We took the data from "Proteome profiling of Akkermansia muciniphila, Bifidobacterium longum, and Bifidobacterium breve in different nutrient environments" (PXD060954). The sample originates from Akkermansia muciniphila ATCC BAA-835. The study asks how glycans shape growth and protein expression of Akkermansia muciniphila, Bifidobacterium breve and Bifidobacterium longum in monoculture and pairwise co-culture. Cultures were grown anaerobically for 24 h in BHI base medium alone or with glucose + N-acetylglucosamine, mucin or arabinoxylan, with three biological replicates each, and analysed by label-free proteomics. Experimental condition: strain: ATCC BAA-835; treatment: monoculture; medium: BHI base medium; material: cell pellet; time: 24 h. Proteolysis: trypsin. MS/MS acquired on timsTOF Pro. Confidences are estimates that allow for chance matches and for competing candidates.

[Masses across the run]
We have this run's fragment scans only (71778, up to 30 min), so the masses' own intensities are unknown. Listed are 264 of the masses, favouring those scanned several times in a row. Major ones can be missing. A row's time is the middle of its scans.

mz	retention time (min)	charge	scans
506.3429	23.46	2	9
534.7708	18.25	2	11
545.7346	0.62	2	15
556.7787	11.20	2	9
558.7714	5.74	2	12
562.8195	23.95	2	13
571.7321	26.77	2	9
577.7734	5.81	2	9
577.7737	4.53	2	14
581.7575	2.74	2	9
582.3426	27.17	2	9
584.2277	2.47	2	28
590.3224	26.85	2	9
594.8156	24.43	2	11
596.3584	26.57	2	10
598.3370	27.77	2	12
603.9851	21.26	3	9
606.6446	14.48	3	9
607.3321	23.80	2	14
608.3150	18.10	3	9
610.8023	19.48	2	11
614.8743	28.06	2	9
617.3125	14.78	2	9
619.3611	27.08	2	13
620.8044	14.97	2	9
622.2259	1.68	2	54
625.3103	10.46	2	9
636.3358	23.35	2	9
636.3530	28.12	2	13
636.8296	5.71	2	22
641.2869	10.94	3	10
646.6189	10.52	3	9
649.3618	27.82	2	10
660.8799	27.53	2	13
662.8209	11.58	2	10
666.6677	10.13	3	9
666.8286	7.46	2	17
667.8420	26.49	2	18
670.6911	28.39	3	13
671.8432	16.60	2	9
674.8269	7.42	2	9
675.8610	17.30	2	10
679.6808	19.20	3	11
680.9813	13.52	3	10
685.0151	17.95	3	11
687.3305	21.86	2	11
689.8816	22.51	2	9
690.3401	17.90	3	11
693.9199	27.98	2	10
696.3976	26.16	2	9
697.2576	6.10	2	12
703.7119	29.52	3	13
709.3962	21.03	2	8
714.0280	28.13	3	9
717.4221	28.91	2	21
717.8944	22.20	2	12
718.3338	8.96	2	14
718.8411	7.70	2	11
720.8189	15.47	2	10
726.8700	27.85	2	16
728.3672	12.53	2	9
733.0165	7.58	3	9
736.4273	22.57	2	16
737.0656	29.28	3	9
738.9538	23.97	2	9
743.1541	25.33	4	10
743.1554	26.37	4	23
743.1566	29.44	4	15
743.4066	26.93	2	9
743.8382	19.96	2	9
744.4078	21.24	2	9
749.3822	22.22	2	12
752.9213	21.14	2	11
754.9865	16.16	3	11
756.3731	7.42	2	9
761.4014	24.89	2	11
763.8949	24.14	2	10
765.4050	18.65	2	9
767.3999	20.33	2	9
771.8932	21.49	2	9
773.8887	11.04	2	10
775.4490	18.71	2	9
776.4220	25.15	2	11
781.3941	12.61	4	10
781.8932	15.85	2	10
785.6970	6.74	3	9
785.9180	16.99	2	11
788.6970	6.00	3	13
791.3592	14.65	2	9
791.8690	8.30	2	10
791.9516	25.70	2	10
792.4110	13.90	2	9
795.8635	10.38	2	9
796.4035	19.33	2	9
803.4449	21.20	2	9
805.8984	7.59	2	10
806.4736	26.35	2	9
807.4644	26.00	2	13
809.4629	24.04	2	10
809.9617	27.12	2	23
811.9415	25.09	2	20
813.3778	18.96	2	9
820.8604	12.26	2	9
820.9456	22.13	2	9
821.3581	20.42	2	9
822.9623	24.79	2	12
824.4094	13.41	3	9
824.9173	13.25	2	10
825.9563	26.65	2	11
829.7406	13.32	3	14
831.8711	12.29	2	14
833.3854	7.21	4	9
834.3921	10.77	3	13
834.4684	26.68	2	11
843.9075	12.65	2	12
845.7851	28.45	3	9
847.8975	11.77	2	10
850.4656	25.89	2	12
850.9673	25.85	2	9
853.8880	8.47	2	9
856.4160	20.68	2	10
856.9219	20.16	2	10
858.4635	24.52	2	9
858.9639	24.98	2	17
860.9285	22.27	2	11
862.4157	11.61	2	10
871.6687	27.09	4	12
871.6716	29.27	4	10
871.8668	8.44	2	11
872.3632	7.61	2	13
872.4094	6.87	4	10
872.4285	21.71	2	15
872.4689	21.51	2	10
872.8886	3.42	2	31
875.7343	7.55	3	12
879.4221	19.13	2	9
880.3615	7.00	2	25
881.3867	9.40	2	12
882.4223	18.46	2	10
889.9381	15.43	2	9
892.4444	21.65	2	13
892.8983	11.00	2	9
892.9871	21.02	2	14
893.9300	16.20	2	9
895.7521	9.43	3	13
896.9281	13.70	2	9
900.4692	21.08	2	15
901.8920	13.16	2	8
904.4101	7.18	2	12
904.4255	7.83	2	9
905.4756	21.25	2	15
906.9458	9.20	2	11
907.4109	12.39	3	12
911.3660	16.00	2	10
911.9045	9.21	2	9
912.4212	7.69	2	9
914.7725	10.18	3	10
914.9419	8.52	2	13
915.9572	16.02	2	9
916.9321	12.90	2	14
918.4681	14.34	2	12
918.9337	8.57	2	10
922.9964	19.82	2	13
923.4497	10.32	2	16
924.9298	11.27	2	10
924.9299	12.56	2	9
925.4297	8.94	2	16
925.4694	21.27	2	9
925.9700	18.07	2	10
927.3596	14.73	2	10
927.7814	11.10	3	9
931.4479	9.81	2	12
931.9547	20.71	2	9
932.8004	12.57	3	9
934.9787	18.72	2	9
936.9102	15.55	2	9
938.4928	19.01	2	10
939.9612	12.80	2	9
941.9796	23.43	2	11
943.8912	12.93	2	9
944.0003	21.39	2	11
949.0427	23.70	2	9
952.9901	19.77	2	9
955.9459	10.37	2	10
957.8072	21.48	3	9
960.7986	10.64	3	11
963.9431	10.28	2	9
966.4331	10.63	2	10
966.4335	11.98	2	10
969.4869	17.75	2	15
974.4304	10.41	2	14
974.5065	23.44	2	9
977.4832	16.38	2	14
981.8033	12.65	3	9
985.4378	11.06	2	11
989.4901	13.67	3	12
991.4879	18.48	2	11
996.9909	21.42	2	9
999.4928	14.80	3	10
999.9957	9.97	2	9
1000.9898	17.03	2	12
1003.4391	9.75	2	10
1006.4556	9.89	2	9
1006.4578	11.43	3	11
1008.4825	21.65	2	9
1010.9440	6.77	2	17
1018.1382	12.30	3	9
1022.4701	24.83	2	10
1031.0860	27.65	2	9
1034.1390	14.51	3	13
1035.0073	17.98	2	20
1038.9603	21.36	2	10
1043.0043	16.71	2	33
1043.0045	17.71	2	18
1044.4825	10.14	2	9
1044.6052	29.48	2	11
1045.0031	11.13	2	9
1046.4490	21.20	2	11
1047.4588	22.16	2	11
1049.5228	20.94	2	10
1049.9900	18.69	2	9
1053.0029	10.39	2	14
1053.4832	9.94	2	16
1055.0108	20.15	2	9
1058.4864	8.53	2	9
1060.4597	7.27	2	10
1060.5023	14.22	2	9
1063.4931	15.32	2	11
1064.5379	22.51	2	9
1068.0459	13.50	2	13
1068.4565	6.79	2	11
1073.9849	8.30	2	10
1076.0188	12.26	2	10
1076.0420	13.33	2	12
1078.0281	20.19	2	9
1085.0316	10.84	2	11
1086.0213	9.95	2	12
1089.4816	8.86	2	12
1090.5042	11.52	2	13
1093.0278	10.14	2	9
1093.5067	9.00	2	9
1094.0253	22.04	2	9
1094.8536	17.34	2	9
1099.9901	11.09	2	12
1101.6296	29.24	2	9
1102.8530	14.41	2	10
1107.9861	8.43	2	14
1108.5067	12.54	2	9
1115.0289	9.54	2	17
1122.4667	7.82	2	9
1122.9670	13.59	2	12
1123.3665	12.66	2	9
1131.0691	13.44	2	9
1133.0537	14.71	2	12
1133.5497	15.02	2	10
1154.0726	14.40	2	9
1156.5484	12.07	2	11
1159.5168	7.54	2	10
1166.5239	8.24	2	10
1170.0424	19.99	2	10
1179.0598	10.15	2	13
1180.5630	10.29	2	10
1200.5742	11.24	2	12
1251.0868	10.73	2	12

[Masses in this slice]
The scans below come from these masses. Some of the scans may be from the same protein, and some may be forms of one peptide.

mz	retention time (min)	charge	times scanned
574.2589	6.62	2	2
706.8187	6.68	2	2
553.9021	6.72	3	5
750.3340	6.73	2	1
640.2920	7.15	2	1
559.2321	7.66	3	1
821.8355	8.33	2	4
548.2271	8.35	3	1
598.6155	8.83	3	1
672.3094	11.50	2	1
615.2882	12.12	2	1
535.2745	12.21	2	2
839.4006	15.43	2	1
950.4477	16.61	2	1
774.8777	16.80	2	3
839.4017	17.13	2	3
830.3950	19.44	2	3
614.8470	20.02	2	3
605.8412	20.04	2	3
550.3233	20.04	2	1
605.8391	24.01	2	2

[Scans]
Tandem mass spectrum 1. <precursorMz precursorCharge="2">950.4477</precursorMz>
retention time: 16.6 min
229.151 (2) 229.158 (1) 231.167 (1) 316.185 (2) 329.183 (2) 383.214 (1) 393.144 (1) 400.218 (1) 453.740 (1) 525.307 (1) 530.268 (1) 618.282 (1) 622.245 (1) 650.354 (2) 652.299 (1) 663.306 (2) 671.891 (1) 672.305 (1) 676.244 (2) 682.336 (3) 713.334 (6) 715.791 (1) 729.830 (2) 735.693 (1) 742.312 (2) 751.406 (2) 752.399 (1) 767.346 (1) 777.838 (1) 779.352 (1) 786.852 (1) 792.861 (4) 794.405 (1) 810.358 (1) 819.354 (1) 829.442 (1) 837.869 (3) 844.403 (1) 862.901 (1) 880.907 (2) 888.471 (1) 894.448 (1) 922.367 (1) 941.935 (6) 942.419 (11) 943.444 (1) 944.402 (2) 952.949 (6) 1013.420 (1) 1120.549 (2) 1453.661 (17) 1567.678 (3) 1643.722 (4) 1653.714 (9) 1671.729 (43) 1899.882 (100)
Fragment ions: y2 = 229.158; y3 = 316.185; b4 = 329.183; b5 = 400.218; b7 = 650.354; b8 = 751.406; b9 = 888.471; b12^2+ = 663.306; b13 = 1453.661; b14^2+ = 792.861; b15 = 1671.729; y6-17 = 672.305; y13-17^2+ = 777.838; y15-17^2+ = 862.901; b14-17 = 1567.678; b15-18 = 1653.714; precursor-17^2+ = 941.935; precursor = 1899.882
Top candidate: SAGLAHLTHYC[+57.0215]NQMSPL
Confidence: high, 99%
From: N-acetylglucosamine-6-phosphate deacetylase (Amuc_0948, B2UQP5)

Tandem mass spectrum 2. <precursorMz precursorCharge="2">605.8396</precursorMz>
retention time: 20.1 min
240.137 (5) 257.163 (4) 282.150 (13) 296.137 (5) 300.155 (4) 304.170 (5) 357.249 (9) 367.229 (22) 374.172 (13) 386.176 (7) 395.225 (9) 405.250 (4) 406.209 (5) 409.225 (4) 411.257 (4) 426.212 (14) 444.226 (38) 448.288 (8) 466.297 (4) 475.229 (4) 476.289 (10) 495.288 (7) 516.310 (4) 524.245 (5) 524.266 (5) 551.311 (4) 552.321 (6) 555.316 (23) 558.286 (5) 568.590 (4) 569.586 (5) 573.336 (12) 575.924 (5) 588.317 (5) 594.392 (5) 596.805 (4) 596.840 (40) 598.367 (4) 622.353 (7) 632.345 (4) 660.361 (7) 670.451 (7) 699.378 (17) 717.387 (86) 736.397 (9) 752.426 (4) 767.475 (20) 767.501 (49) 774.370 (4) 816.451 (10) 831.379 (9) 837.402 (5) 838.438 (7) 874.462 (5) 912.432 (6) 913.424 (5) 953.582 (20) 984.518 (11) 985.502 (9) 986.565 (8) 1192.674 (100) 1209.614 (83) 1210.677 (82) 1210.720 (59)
Fragment ions: y4 = 516.310; y5 = 573.336; y6 = 660.361; y7 = 717.387; y8 = 816.451; y10 = 986.565; b3 = 282.150; b4 = 395.225; b6 = 551.311; y5-18 = 555.316; y7-18 = 699.378; b5-18 = 476.289; a4 = 367.229; precursor-18^2+ = 596.840; precursor = 1210.677
Top candidate: [-18.0106]-EIGLVGSGLLDR
Confidence: medium, 65%
Next best: something unlisted, very low, 35%
From: N-acetylglucosamine-6-phosphate deacetylase (Amuc_0948, B2UQP5), if the peptide is right

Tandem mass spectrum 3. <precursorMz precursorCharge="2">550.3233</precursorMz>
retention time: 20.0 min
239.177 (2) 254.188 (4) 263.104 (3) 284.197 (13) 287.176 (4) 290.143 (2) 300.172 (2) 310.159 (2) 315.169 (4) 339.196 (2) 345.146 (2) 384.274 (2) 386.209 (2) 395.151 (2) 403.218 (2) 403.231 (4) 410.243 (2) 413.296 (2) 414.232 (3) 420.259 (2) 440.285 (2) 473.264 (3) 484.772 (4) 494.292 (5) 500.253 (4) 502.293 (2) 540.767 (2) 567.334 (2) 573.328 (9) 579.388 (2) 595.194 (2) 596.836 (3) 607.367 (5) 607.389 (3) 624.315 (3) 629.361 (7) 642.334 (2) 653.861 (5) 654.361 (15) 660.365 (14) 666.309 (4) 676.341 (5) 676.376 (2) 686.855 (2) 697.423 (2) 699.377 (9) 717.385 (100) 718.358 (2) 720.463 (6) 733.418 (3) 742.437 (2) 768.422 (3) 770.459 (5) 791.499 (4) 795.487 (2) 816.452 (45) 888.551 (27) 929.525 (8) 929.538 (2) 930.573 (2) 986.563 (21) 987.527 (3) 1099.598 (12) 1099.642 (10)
Fragment ions: y2 = 290.143; y3 = 403.231; y5 = 573.328; y5^2+ = 287.176; y6 = 660.365; y7 = 717.385; y8 = 816.452; y9 = 929.538; y10 = 986.563; b3 = 284.197; b5 = 440.285; b8 = 697.423; y3-17 = 386.209; y7-18 = 699.377; y10-18^2+ = 484.772; precursor = 1099.642
Top candidate: IGLVGSGLLDR
Confidence: high, 99%
From: N-acetylglucosamine-6-phosphate deacetylase (Amuc_0948, B2UQP5)

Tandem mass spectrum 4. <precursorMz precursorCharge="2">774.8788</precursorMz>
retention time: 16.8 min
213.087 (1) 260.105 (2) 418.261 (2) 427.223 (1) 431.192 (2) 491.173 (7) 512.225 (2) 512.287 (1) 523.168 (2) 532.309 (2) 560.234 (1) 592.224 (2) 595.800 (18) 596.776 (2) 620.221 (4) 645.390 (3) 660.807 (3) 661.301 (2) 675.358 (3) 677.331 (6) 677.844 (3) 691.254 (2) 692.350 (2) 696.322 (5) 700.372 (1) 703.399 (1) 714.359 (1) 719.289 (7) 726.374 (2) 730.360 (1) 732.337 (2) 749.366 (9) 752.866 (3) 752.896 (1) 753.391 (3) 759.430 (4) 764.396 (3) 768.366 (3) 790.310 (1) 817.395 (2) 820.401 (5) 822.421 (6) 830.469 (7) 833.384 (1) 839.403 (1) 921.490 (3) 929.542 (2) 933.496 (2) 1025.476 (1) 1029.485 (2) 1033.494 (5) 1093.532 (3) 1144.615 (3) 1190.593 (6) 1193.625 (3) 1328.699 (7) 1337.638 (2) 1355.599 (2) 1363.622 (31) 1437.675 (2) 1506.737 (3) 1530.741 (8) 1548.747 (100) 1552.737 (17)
Fragment ions: y4 = 418.261; y5 = 532.309; y6 = 645.390; y7 = 759.430; y8 = 830.469; y9 = 929.542; b2 = 213.087; b4 = 491.173; b5 = 620.221; b6 = 719.289; b7 = 790.310; a5 = 592.224; precursor = 1548.747
Top candidate: PDYDEVANLNSIAK
Confidence: fairly high, 90%
From: N-acetylglucosamine-6-phosphate deacetylase (Amuc_0948, B2UQP5)

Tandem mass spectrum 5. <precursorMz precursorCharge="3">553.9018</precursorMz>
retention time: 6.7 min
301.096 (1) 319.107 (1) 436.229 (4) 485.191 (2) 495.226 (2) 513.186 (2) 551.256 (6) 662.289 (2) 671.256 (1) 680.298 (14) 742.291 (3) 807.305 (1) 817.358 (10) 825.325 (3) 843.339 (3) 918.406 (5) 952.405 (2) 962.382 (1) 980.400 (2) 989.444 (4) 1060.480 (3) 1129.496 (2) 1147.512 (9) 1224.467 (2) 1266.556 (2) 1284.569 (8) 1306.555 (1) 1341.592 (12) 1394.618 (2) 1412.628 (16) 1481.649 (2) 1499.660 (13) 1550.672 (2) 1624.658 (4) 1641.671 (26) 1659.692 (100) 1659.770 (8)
Fragment ions: y3 = 436.229; y4 = 551.256; y5 = 680.298; y6 = 817.358; y7 = 918.406; y8 = 989.444; y8^2+ = 495.226; y9 = 1060.480; y10 = 1147.512; y11 = 1284.569; y12 = 1341.592; y13 = 1412.628; y14 = 1499.660; b3 = 319.107; b5 = 513.186; b7 = 671.256; b8 = 742.291; b9 = 843.339; b10 = 980.400; b12 = 1224.467; y5-18 = 662.289; y10-18 = 1129.496; y11-18 = 1266.556; y13-18 = 1394.618; y14-18 = 1481.649; b3-18 = 301.096; b9-18 = 825.325; b10-18 = 962.382; a5 = 485.191; a10 = 952.405; precursor = 1659.692
Top candidate: C[+57.0215]SAGHSAATHEDFNR
Confidence: high, 99%
From: N-acetylglucosamine-6-phosphate deacetylase (Amuc_0948, B2UQP5)

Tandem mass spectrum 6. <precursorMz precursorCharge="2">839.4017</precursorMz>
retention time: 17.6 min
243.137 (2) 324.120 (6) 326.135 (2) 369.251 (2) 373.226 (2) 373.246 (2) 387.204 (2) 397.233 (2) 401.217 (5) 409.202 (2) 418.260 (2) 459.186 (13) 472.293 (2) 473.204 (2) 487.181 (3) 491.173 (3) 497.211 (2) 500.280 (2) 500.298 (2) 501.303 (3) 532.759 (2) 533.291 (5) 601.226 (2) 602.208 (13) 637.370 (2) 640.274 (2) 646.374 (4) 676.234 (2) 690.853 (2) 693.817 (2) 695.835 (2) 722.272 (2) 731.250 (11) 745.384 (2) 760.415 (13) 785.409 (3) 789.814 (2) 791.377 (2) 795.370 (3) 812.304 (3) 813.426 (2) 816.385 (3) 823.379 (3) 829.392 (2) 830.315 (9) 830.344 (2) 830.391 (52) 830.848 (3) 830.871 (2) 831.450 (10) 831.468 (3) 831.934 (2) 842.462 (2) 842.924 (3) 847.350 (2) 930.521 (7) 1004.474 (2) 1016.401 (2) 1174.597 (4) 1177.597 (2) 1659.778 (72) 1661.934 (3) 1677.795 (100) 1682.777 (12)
Fragment ions: y4 = 418.260; y5 = 533.291; y6 = 646.374; y7 = 760.415; y8 = 831.450; y9 = 930.521; y11 = 1174.597; b7 = 847.350; b3-17 = 324.120; b4-17 = 487.181; b5-18 = 601.226; b5-17 = 602.208; b6-17 = 731.250; b7-17 = 830.315; precursor-18^2+ = 830.391; precursor = 1677.795; int(PDYD) = 491.173
Top candidate: QPDYDEVANLN[+0.9840]SIAK
Confidence: high, 98%
From: N-acetylglucosamine-6-phosphate deacetylase (Amuc_0948, B2UQP5)

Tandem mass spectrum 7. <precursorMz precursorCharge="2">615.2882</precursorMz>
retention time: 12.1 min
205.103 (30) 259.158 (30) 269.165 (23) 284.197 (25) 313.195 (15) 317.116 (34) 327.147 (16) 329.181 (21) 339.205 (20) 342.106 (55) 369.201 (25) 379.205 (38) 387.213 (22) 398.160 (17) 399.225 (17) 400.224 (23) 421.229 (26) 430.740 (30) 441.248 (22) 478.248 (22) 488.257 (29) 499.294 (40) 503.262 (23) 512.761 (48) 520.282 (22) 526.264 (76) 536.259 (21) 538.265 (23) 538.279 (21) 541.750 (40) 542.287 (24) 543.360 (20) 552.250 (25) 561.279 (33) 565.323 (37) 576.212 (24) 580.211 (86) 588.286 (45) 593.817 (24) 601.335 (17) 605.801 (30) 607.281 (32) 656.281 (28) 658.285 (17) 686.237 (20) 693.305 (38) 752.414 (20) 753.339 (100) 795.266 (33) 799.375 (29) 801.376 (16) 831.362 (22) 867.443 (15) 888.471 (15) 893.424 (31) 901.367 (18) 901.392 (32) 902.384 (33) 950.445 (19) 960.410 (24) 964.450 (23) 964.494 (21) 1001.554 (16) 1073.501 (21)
Relative to scan 1, this peptide measures about 670.32 Da lighter. Recurring here: scan 1's b4, b5 and b9.
Fragment ions: y2 = 342.106; y4 = 580.211; y5 = 693.305; y7 = 901.392; y9^2+ = 536.259; b4 = 329.181; b5 = 400.224; b9 = 888.471; b10^2+ = 526.264
Top candidate: SAGLAHLTHYC[+57.0215]
Confidence: high, 98%
From: N-acetylglucosamine-6-phosphate deacetylase (Amuc_0948, B2UQP5)

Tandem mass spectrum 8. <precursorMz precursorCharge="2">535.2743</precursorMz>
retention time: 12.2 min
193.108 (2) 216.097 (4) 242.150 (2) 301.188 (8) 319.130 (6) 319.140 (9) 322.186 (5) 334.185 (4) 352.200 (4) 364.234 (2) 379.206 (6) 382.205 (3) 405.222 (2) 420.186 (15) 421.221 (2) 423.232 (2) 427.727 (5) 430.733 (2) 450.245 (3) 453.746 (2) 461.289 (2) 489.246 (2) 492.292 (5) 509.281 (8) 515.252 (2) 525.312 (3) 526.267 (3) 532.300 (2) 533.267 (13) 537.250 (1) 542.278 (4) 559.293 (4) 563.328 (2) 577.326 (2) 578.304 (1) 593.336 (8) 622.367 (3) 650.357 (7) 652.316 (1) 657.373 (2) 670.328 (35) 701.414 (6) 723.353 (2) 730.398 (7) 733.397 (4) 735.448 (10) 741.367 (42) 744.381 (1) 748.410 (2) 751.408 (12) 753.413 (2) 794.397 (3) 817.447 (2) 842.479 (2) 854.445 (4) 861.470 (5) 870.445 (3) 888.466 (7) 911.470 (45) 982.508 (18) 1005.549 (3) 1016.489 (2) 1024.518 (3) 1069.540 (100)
Relative to scan 7, this peptide measures about 160.03 Da lighter. Shared peaks include that scan's b9. Moved by the same mass: scan 7's y4 to 420.186 (y3 here), y5 to 533.267 (y4 here), y7 to 741.367 (y6 here).
Fragment ions: y2 = 319.140; y3 = 420.186; y4 = 533.267; y5 = 670.328; y6 = 741.367; y7 = 854.445; y7^2+ = 427.727; y8 = 911.470; y9 = 982.508; b3 = 216.097; b7 = 650.357; b8 = 751.408; b9 = 888.466; y5-18 = 652.316; y6-18 = 723.353; b5-18 = 382.205; b8-18 = 733.397; b9-18 = 870.445; a7 = 622.367; precursor-18^2+ = 526.267; precursor = 1069.540; int(AGL) = 242.150; int(LAH) = 322.186; int(GLAH) = 379.206; int(AHLT) = 423.232
Top candidate: SAGLAHLTHY
Confidence: high, 99%
From: N-acetylglucosamine-6-phosphate deacetylase (Amuc_0948, B2UQP5)

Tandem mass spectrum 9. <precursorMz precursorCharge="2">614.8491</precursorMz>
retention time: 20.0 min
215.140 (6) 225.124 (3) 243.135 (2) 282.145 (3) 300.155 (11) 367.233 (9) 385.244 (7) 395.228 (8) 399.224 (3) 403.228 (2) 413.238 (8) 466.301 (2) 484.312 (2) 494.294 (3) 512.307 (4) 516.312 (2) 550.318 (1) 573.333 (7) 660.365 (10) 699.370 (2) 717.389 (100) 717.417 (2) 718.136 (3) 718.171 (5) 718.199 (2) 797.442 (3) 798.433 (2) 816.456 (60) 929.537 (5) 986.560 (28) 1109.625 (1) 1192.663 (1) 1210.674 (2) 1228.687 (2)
Against scan 3, this peptide measures about 129.05 Da heavier. The peaks in common include that scan's y3, y5, y6, y7, y8, y9 and y10. Shifted by that mass: that scan's b3 to 413.238 (b4 here).
Fragment ions: y3 = 403.228; y4 = 516.312; y5 = 573.333; y6 = 660.365; y7 = 717.389; y8 = 816.456; y9 = 929.537; y10 = 986.560; b2 = 243.135; b3 = 300.155; b4 = 413.238; b5 = 512.307; y7-18 = 699.370; b2-18 = 225.124; b3-18 = 282.145; b4-18 = 395.228; b5-18 = 494.294; a2 = 215.140; a4 = 385.244; a5 = 484.312; precursor = 1228.687; int(GLLD) = 399.224
Top candidate: EIGLVGSGLLDR
Confidence: high, 99%
From: N-acetylglucosamine-6-phosphate deacetylase (Amuc_0948, B2UQP5)

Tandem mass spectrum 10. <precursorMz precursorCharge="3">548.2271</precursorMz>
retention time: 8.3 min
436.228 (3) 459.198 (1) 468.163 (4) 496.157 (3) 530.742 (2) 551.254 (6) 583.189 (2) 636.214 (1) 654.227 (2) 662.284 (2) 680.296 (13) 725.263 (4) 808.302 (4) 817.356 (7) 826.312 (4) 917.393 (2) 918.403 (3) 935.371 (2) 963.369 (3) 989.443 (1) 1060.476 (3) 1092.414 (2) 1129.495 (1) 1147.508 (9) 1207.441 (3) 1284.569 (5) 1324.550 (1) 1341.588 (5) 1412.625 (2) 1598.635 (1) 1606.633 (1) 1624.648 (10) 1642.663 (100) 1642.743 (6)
Relative to scan 5, the neutral mass is about 17.02 Da lighter. Shared peaks include scan 5's y6, y7, y8, y9, y10, y11, y12 and y13. Shifted by that mass: scan 5's b5 to 496.157, b7 to 654.227, b8 to 725.263, b9 to 826.312, b10 to 963.369.
Fragment ions: y3 = 436.228; y4 = 551.254; y5 = 680.296; y6 = 817.356; y7 = 918.403; y8 = 989.443; y9 = 1060.476; y9^2+ = 530.742; y10 = 1147.508; y11 = 1284.569; y12 = 1341.588; y13 = 1412.625; b5 = 496.157; b6 = 583.189; b7 = 654.227; b8 = 725.263; b9 = 826.312; b10 = 963.369; b11 = 1092.414; b12 = 1207.441; y5-18 = 662.284; y10-18 = 1129.495; y12-17 = 1324.550; b7-18 = 636.214; b9-18 = 808.302; a5 = 468.163; a10 = 935.371; precursor = 1642.663
Top candidate: C[+39.9949]SAGHSAATHEDFNR
Confidence: medium, 70%
Next best: something unlisted, very low, 30%
From: N-acetylglucosamine-6-phosphate deacetylase (Amuc_0948, B2UQP5), if the peptide is right

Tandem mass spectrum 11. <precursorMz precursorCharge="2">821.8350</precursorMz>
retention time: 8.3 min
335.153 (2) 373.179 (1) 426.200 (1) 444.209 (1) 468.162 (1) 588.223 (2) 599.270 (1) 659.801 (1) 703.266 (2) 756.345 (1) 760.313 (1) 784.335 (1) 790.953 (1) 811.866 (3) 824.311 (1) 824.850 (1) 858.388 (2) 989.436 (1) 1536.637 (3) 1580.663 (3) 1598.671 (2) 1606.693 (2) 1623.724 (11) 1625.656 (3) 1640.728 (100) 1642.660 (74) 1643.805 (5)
Fragment ions: y8 = 989.436; precursor = 1642.660
Top candidate: C[+39.9949]SAGHSAATHEDFNR
Confidence: very low, 35%
Next best: something unlisted, medium, 65%
From: N-acetylglucosamine-6-phosphate deacetylase (Amuc_0948, B2UQP5), if the peptide is right

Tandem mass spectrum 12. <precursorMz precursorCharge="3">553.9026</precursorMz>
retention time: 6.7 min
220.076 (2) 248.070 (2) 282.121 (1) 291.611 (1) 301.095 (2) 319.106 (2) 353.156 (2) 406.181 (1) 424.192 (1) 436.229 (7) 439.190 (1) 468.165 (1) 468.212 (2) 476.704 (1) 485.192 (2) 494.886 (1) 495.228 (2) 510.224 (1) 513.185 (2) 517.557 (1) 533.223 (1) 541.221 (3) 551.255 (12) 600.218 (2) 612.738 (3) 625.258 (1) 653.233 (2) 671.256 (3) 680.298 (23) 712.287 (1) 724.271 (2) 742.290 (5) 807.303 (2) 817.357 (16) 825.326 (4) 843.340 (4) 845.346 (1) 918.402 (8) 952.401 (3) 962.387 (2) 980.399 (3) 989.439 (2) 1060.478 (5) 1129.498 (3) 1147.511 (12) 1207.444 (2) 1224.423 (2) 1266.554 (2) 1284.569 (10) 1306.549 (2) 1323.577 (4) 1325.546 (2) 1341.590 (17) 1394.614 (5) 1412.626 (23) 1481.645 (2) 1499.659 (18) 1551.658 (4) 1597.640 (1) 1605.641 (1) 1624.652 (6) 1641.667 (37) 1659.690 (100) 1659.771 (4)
The same precursor as scan 5 and at about the same time. The peaks in common include that scan's y8, y8^2+, y9, y10, y11, y12, y13 and y14.
Fragment ions: y3 = 436.229; y4 = 551.255; y5 = 680.298; y6 = 817.357; y7 = 918.402; y8 = 989.439; y8^2+ = 495.228; y9 = 1060.478; y10 = 1147.511; y11 = 1284.569; y12 = 1341.590; y13 = 1412.626; y14 = 1499.659; b2 = 248.070; b3 = 319.106; b5 = 513.185; b6 = 600.218; b7 = 671.256; b8 = 742.290; b9 = 843.340; b10 = 980.399; b12^2+ = 612.738; y10-18 = 1129.498; y11-18 = 1266.554; y12-18 = 1323.577; y13-18 = 1394.614; y14-18 = 1481.645; b3-18 = 301.095; b6-18^2+ = 291.611; b9-18 = 825.326; b10-18 = 962.387; a2 = 220.076; a5 = 485.192; a10 = 952.401; precursor = 1659.690; int(GHS) = 282.121; int(SAGH) = 353.156; int(ATHE) = 439.190
Top candidate: C[+57.0215]SAGHSAATHEDFNR
Confidence: high, 99%
From: N-acetylglucosamine-6-phosphate deacetylase (Amuc_0948, B2UQP5)

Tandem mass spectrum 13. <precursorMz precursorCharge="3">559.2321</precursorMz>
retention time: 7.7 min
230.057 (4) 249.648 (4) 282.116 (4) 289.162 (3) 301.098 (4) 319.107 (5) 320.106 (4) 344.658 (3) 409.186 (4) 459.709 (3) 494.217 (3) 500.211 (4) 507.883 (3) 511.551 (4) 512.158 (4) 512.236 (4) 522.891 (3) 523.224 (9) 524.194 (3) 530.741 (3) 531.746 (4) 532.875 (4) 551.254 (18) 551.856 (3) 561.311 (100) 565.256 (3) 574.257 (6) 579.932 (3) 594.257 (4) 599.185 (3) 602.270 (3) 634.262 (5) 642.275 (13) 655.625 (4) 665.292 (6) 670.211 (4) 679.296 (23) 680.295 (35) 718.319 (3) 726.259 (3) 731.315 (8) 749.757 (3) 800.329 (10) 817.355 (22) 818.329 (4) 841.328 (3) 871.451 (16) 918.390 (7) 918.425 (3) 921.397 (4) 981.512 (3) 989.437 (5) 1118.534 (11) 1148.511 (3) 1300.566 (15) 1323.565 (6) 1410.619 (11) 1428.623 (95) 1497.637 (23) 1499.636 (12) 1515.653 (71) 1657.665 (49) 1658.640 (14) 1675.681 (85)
Relative to scan 12, the neutral mass is about 15.99 Da heavier. Recurring here: that scan's b3, y4, y5, y6, y7 and y8. Moved by the same mass: scan 12's y11 to 1300.566, y13 to 1428.623, y14 to 1515.653.
Fragment ions: y2 = 289.162; y4 = 551.254; y5 = 680.295; y6 = 817.355; y6^2+ = 409.186; y7 = 918.390; y7^2+ = 459.709; y8 = 989.437; y9^2+ = 530.741; y10^2+ = 574.257; y11 = 1300.566; y12^2+ = 679.296; y13 = 1428.623; y14 = 1515.653; b3 = 319.107; y6-17 = 800.329; y10-18^2+ = 565.256; y11-17^2+ = 642.275; y13-18 = 1410.619; y14-18 = 1497.637; b2-18 = 230.057; b3-18 = 301.098; b9-18 = 841.328; precursor = 1675.681; int(AGH[+15.9949]) = 282.116
Top candidate: C[+57.0215]SAGH[+15.9949]SAATHEDFNR
Confidence: fairly high, 90%
From: N-acetylglucosamine-6-phosphate deacetylase (Amuc_0948, B2UQP5)

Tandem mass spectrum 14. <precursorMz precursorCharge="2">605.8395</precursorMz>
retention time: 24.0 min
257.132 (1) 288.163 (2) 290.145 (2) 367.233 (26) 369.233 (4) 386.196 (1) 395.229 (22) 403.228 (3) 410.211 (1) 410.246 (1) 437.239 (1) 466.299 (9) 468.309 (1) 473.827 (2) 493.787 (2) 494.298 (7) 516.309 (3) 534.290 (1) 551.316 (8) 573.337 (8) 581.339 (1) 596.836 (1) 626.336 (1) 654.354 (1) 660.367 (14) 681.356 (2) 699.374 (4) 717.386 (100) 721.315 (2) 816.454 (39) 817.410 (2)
Against scan 9, the neutral mass is about 18.02 Da lighter. The peaks in common include scan 9's y3, y4, y5, y6, y7 and y8. Moved by the same mass: that scan's b4 to 395.229, b5 to 494.298.
Fragment ions: y2 = 290.145; y3 = 403.228; y4 = 516.309; y5 = 573.337; y6 = 660.367; y7 = 717.386; y8 = 816.454; y10^2+ = 493.787; b4 = 395.229; b5 = 494.298; b6 = 551.316; y3-17 = 386.196; y7-18 = 699.374; a4 = 367.233; a5 = 466.299; precursor-18^2+ = 596.836
Top candidate: [-18.0106]-EIGLVGSGLLDR
Confidence: medium, 75%
Next best: something unlisted, very low, 25%
From: N-acetylglucosamine-6-phosphate deacetylase (Amuc_0948, B2UQP5), if the peptide is right

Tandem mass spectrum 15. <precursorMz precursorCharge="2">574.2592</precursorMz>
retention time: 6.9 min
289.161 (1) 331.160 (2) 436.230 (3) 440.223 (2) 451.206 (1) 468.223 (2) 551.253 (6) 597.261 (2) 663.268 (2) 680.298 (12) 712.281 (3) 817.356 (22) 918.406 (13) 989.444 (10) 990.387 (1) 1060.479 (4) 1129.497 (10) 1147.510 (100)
Relative to scan 5, the neutral mass is about 512.18 Da lighter. Recurring here: that scan's y3, y4, y5, y6, y7, y8 and y9. Shifted by that mass: scan 5's b9 to 331.160 (b4 here), b10 to 468.223 (b5 here), b12 to 712.281 (b7 here).
Fragment ions: y2 = 289.161; y3 = 436.230; y4 = 551.253; y5 = 680.298; y6 = 817.356; y7 = 918.406; y8 = 989.444; y9 = 1060.479; b4 = 331.160; b5 = 468.223; b6 = 597.261; b7 = 712.281; y5-17 = 663.268; a5 = 440.223; precursor = 1147.510
Top candidate: SAATHEDFNR
Confidence: high, 99%
From: N-acetylglucosamine-6-phosphate deacetylase (Amuc_0948, B2UQP5)

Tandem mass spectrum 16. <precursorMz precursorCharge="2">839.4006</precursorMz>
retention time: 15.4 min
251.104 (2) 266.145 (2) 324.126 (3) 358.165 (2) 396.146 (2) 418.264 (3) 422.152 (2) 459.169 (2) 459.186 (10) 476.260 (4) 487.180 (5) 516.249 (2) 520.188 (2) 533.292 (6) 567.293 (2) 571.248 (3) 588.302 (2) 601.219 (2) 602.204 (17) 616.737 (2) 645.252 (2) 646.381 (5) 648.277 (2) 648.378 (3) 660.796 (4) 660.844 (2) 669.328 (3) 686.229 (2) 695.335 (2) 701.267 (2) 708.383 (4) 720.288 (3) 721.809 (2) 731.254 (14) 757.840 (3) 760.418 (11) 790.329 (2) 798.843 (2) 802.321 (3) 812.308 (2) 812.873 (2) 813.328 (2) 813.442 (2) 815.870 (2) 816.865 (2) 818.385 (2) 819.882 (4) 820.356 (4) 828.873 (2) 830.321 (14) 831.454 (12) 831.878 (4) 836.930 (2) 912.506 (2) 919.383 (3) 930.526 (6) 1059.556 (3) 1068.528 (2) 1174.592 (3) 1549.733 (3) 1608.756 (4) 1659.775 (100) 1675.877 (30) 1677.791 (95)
Same precursor as scan 6, but 2 min earlier. The peaks in common include that scan's y4, y5, y6, y7, y8, y9 and y11.
Fragment ions: y4 = 418.264; y5 = 533.292; y6 = 646.381; y7 = 760.418; y8 = 831.454; y9 = 930.526; y10 = 1059.556; y11 = 1174.592; y12^2+ = 669.328; y14 = 1549.733; y8-18 = 813.442; y9-18 = 912.506; b4-17 = 487.180; b5-18 = 601.219; b5-17 = 602.204; b6-17 = 731.254; b7-17 = 830.321; precursor = 1677.791
Top candidate: QPDYDEVANLN[+0.9840]SIAK
Confidence: high, 98%
From: N-acetylglucosamine-6-phosphate deacetylase (Amuc_0948, B2UQP5)

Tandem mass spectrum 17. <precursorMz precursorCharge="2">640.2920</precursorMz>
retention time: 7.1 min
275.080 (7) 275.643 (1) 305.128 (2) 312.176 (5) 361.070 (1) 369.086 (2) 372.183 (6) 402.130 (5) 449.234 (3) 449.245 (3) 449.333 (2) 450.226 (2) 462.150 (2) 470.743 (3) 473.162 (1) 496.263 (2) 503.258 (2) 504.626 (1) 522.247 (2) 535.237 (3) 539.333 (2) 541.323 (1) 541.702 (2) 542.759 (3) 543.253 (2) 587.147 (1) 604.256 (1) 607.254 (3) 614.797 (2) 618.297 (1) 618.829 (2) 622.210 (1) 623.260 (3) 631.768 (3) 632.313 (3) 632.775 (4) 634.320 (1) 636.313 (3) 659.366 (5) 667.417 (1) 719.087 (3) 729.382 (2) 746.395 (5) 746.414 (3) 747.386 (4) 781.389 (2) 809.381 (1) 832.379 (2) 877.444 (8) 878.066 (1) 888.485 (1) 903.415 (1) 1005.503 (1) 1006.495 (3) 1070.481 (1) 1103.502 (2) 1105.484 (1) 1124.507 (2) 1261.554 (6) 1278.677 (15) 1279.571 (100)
Fragment ions: y2 = 312.176; y3 = 449.234; y5 = 659.366; y6 = 746.414; y7 = 877.444; y8 = 1005.503; y8^2+ = 503.258; b2 = 275.080; b9 = 1105.484; y6-17 = 729.382; precursor-17^2+ = 631.768; precursor = 1279.571
Top candidate: C[+57.0215]NQMSPLHHR
Confidence: high, 99%
From: N-acetylglucosamine-6-phosphate deacetylase (Amuc_0948, B2UQP5)

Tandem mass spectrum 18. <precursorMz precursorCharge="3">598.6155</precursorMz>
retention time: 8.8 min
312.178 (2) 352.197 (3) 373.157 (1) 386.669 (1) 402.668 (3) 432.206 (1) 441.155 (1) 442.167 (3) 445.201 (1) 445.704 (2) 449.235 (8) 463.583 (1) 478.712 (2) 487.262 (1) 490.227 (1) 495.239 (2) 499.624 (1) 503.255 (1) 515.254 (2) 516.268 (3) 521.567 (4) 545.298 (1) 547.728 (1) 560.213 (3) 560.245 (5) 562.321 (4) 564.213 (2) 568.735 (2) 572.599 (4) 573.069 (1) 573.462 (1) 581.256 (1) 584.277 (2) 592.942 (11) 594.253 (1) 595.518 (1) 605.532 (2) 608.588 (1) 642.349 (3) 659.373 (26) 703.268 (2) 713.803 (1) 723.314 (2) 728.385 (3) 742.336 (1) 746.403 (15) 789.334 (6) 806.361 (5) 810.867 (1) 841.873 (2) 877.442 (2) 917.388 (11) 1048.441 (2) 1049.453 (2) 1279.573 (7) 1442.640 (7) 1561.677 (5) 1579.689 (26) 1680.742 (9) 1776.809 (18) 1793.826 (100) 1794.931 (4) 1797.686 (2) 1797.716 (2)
Relative to scan 17, the neutral mass is about 514.26 Da heavier. Recurring here: that scan's y2, y3, y5, y6, y7 and y8^2+. Moved by the same mass: that scan's b2 to 789.334 (b6 here).
Fragment ions: y2 = 312.178; y3 = 449.235; y4 = 562.321; y5 = 659.373; y6 = 746.403; y7 = 877.442; y8^2+ = 503.255; y10 = 1279.573; y11 = 1442.640; y12 = 1579.689; y13 = 1680.742; b3 = 352.197; b4 = 515.254; b6 = 789.334; b7 = 917.388; b8 = 1048.441; y3-17 = 432.206; y4-17 = 545.298; y5-17 = 642.349; y6-18 = 728.385; y12-18 = 1561.677; a4 = 487.262; precursor-17^3+ = 592.942; precursor = 1793.826; b8 isotope = 1049.453
Top candidate: LTHYC[+57.0215]NQMSPLHHR
Confidence: high, 99%
From: N-acetylglucosamine-6-phosphate deacetylase (Amuc_0948, B2UQP5)

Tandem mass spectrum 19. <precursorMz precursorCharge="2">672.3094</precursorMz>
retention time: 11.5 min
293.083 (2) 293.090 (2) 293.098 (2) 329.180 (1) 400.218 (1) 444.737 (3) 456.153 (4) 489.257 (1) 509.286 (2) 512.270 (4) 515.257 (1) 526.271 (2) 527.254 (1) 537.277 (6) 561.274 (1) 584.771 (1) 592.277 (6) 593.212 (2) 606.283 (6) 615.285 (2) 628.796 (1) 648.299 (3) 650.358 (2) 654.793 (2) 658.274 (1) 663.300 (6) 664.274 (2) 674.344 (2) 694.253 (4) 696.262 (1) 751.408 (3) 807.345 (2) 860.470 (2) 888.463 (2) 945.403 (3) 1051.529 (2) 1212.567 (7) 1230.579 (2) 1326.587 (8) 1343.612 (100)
Against scan 7, this peptide measures about 114.04 Da heavier. Recurring here: that scan's b4, b5, b9 and b10^2+. Moved by the same mass: that scan's y2 to 456.153 (y3 here), y4 to 694.253 (y5 here), y5 to 807.345 (y6 here).
Fragment ions: y2 = 293.090; y3 = 456.153; y4 = 593.212; y5 = 694.253; y6 = 807.345; y11^2+ = 628.796; b4 = 329.180; b5 = 400.218; b6 = 537.277; b7 = 650.358; b8 = 751.408; b9 = 888.463; b9^2+ = 444.737; b10 = 1051.529; b10^2+ = 526.271; b11^2+ = 606.283; a9 = 860.470; precursor-18^2+ = 663.300; precursor = 1343.612; int(HLTH) = 489.257; int(LTHY) = 515.257
Top candidate: SAGLAHLTHYC[+57.0215]N
Confidence: high, 99%
From: N-acetylglucosamine-6-phosphate deacetylase (Amuc_0948, B2UQP5)

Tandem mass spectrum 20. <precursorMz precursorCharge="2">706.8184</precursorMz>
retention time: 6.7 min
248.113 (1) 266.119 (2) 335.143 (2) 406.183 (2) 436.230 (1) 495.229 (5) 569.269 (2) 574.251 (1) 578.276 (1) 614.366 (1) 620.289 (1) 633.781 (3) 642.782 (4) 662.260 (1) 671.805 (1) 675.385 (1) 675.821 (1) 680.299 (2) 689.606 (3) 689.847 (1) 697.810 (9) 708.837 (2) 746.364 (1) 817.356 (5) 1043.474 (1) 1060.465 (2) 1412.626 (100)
Relative to scan 5, this peptide measures about 247.06 Da lighter. Recurring here: that scan's y3, y5, y6 and y9. Shifted by that mass: that scan's b8 to 495.229 (b6 here).
Fragment ions: y3 = 436.230; y5 = 680.299; y6 = 817.356; y9 = 1060.465; y10^2+ = 574.251; y11^2+ = 642.782; b6 = 495.229; y11-18^2+ = 633.781; b3-18 = 248.113; b4-18 = 335.143; b5-18 = 406.183; b7-18 = 578.276; precursor-18^2+ = 697.810; precursor = 1412.626
Top candidate: AGHSAATHEDFNR
Confidence: high, 99%
From: N-acetylglucosamine-6-phosphate deacetylase (Amuc_0948, B2UQP5)

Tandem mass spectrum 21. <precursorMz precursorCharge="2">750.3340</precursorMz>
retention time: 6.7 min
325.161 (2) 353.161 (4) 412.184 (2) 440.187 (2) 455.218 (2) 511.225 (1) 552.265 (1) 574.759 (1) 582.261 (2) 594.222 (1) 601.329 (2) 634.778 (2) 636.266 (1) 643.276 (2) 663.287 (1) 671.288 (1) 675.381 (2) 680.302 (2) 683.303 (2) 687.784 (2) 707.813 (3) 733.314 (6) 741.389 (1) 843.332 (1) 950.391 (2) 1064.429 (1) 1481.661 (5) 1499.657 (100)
Against scan 5, this peptide measures about 160.03 Da lighter. The peaks in common include that scan's y5. Moved by the same mass: scan 5's b5 to 353.161 (b4 here), b7 to 511.225 (b6 here), b8 to 582.261 (b7 here), b9 to 683.303 (b8 here), b12 to 1064.429 (b11 here).
Fragment ions: y5 = 680.302; y12^2+ = 671.288; b4 = 353.161; b5 = 440.187; b6 = 511.225; b7 = 582.261; b8 = 683.303; b11 = 1064.429; b13^2+ = 663.287; a4 = 325.161; precursor = 1499.657
Top candidate: SAGHSAATHEDFNR
Confidence: fairly high, 90%
From: N-acetylglucosamine-6-phosphate deacetylase (Amuc_0948, B2UQP5)

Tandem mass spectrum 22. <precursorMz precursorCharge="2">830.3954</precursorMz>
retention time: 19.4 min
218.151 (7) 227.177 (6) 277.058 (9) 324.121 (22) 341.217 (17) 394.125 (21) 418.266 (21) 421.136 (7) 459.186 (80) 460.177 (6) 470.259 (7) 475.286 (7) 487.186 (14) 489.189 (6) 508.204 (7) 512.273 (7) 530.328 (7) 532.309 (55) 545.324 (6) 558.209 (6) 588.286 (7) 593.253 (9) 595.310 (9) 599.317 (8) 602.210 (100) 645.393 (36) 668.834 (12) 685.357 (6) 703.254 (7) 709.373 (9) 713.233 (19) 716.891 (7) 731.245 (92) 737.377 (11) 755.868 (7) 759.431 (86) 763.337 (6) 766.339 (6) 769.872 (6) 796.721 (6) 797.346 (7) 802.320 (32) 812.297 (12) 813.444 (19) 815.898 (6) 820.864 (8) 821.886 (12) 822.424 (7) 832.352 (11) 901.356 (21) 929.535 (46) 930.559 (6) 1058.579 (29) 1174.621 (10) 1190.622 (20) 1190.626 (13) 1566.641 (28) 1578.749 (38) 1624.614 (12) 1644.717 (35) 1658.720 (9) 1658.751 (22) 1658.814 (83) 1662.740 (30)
Against scan 4, the neutral mass is about 111.03 Da heavier. Shared peaks include that scan's y4, y5, y6, y7 and y9. Moved by the same mass: scan 4's b2 to 324.121 (b3 here), b4 to 602.210 (b5 here), b5 to 731.245 (b6 here), b7 to 901.356 (b8 here).
Fragment ions: y2 = 218.151; y4 = 418.266; y5 = 532.309; y6 = 645.393; y7 = 759.431; y9 = 929.535; y10 = 1058.579; y12^2+ = 668.834; b3 = 324.121; b4 = 487.186; b5 = 602.210; b6 = 731.245; b8 = 901.356; y8-17 = 813.444; b6-18 = 713.233; b7-18 = 812.297; a4 = 459.186; a6 = 703.254; precursor-17^2+ = 821.886; int(DYD) = 394.125
Top candidate: [-17.0265]-QPDYDEVANLNSIAK
Confidence: high, 99%
From: N-acetylglucosamine-6-phosphate deacetylase (Amuc_0948, B2UQP5)

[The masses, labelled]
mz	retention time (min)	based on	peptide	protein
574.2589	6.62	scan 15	SAATHEDFNR	N-acetylglucosamine-6-phosphate deacetylase (B2UQP5)
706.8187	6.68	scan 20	AGHSAATHEDFNR	N-acetylglucosamine-6-phosphate deacetylase (B2UQP5)
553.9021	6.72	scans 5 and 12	C[+57.0215]SAGHSAATHEDFNR	N-acetylglucosamine-6-phosphate deacetylase (B2UQP5)
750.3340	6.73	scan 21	SAGHSAATHEDFNR	N-acetylglucosamine-6-phosphate deacetylase (B2UQP5)
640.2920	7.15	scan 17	C[+57.0215]NQMSPLHHR	N-acetylglucosamine-6-phosphate deacetylase (B2UQP5)
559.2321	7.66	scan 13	C[+57.0215]SAGH[+15.9949]SAATHEDFNR	N-acetylglucosamine-6-phosphate deacetylase (B2UQP5)
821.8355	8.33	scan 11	C[+39.9949]SAGHSAATHEDFNR (only a guess)	N-acetylglucosamine-6-phosphate deacetylase (B2UQP5), if the peptide is right
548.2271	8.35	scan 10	C[+39.9949]SAGHSAATHEDFNR (uncertain)	N-acetylglucosamine-6-phosphate deacetylase (B2UQP5), if the peptide is right
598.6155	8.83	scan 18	LTHYC[+57.0215]NQMSPLHHR	N-acetylglucosamine-6-phosphate deacetylase (B2UQP5)
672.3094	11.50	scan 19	SAGLAHLTHYC[+57.0215]N	N-acetylglucosamine-6-phosphate deacetylase (B2UQP5)
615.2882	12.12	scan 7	SAGLAHLTHYC[+57.0215]	N-acetylglucosamine-6-phosphate deacetylase (B2UQP5)
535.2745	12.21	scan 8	SAGLAHLTHY	N-acetylglucosamine-6-phosphate deacetylase (B2UQP5)
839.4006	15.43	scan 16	QPDYDEVANLN[+0.9840]SIAK	N-acetylglucosamine-6-phosphate deacetylase (B2UQP5)
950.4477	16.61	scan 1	SAGLAHLTHYC[+57.0215]NQMSPL	N-acetylglucosamine-6-phosphate deacetylase (B2UQP5)
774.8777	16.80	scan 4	PDYDEVANLNSIAK	N-acetylglucosamine-6-phosphate deacetylase (B2UQP5)
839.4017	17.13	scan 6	QPDYDEVANLN[+0.9840]SIAK	N-acetylglucosamine-6-phosphate deacetylase (B2UQP5)
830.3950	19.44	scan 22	[-17.0265]-QPDYDEVANLNSIAK	N-acetylglucosamine-6-phosphate deacetylase (B2UQP5)
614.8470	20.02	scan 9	EIGLVGSGLLDR	N-acetylglucosamine-6-phosphate deacetylase (B2UQP5)
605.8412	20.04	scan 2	[-18.0106]-EIGLVGSGLLDR (uncertain)	N-acetylglucosamine-6-phosphate deacetylase (B2UQP5), if the peptide is right
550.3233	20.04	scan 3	IGLVGSGLLDR	N-acetylglucosamine-6-phosphate deacetylase (B2UQP5)
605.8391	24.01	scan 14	[-18.0106]-EIGLVGSGLLDR (uncertain)	N-acetylglucosamine-6-phosphate deacetylase (B2UQP5), if the peptide is right

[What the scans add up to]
- Scans 1, 3, 4, 5, 6, 7, 8, 9, 12, 13, 15, 16, 17, 18, 19, 20, 21 and 22: 14 peptides of N-acetylglucosamine-6-phosphate deacetylase (Amuc_0948, B2UQP5). These scans cover residues 149-163, 190-204 and 207-238 of its 382 residues. Scans 2, 10, 11 and 14 may belong here too.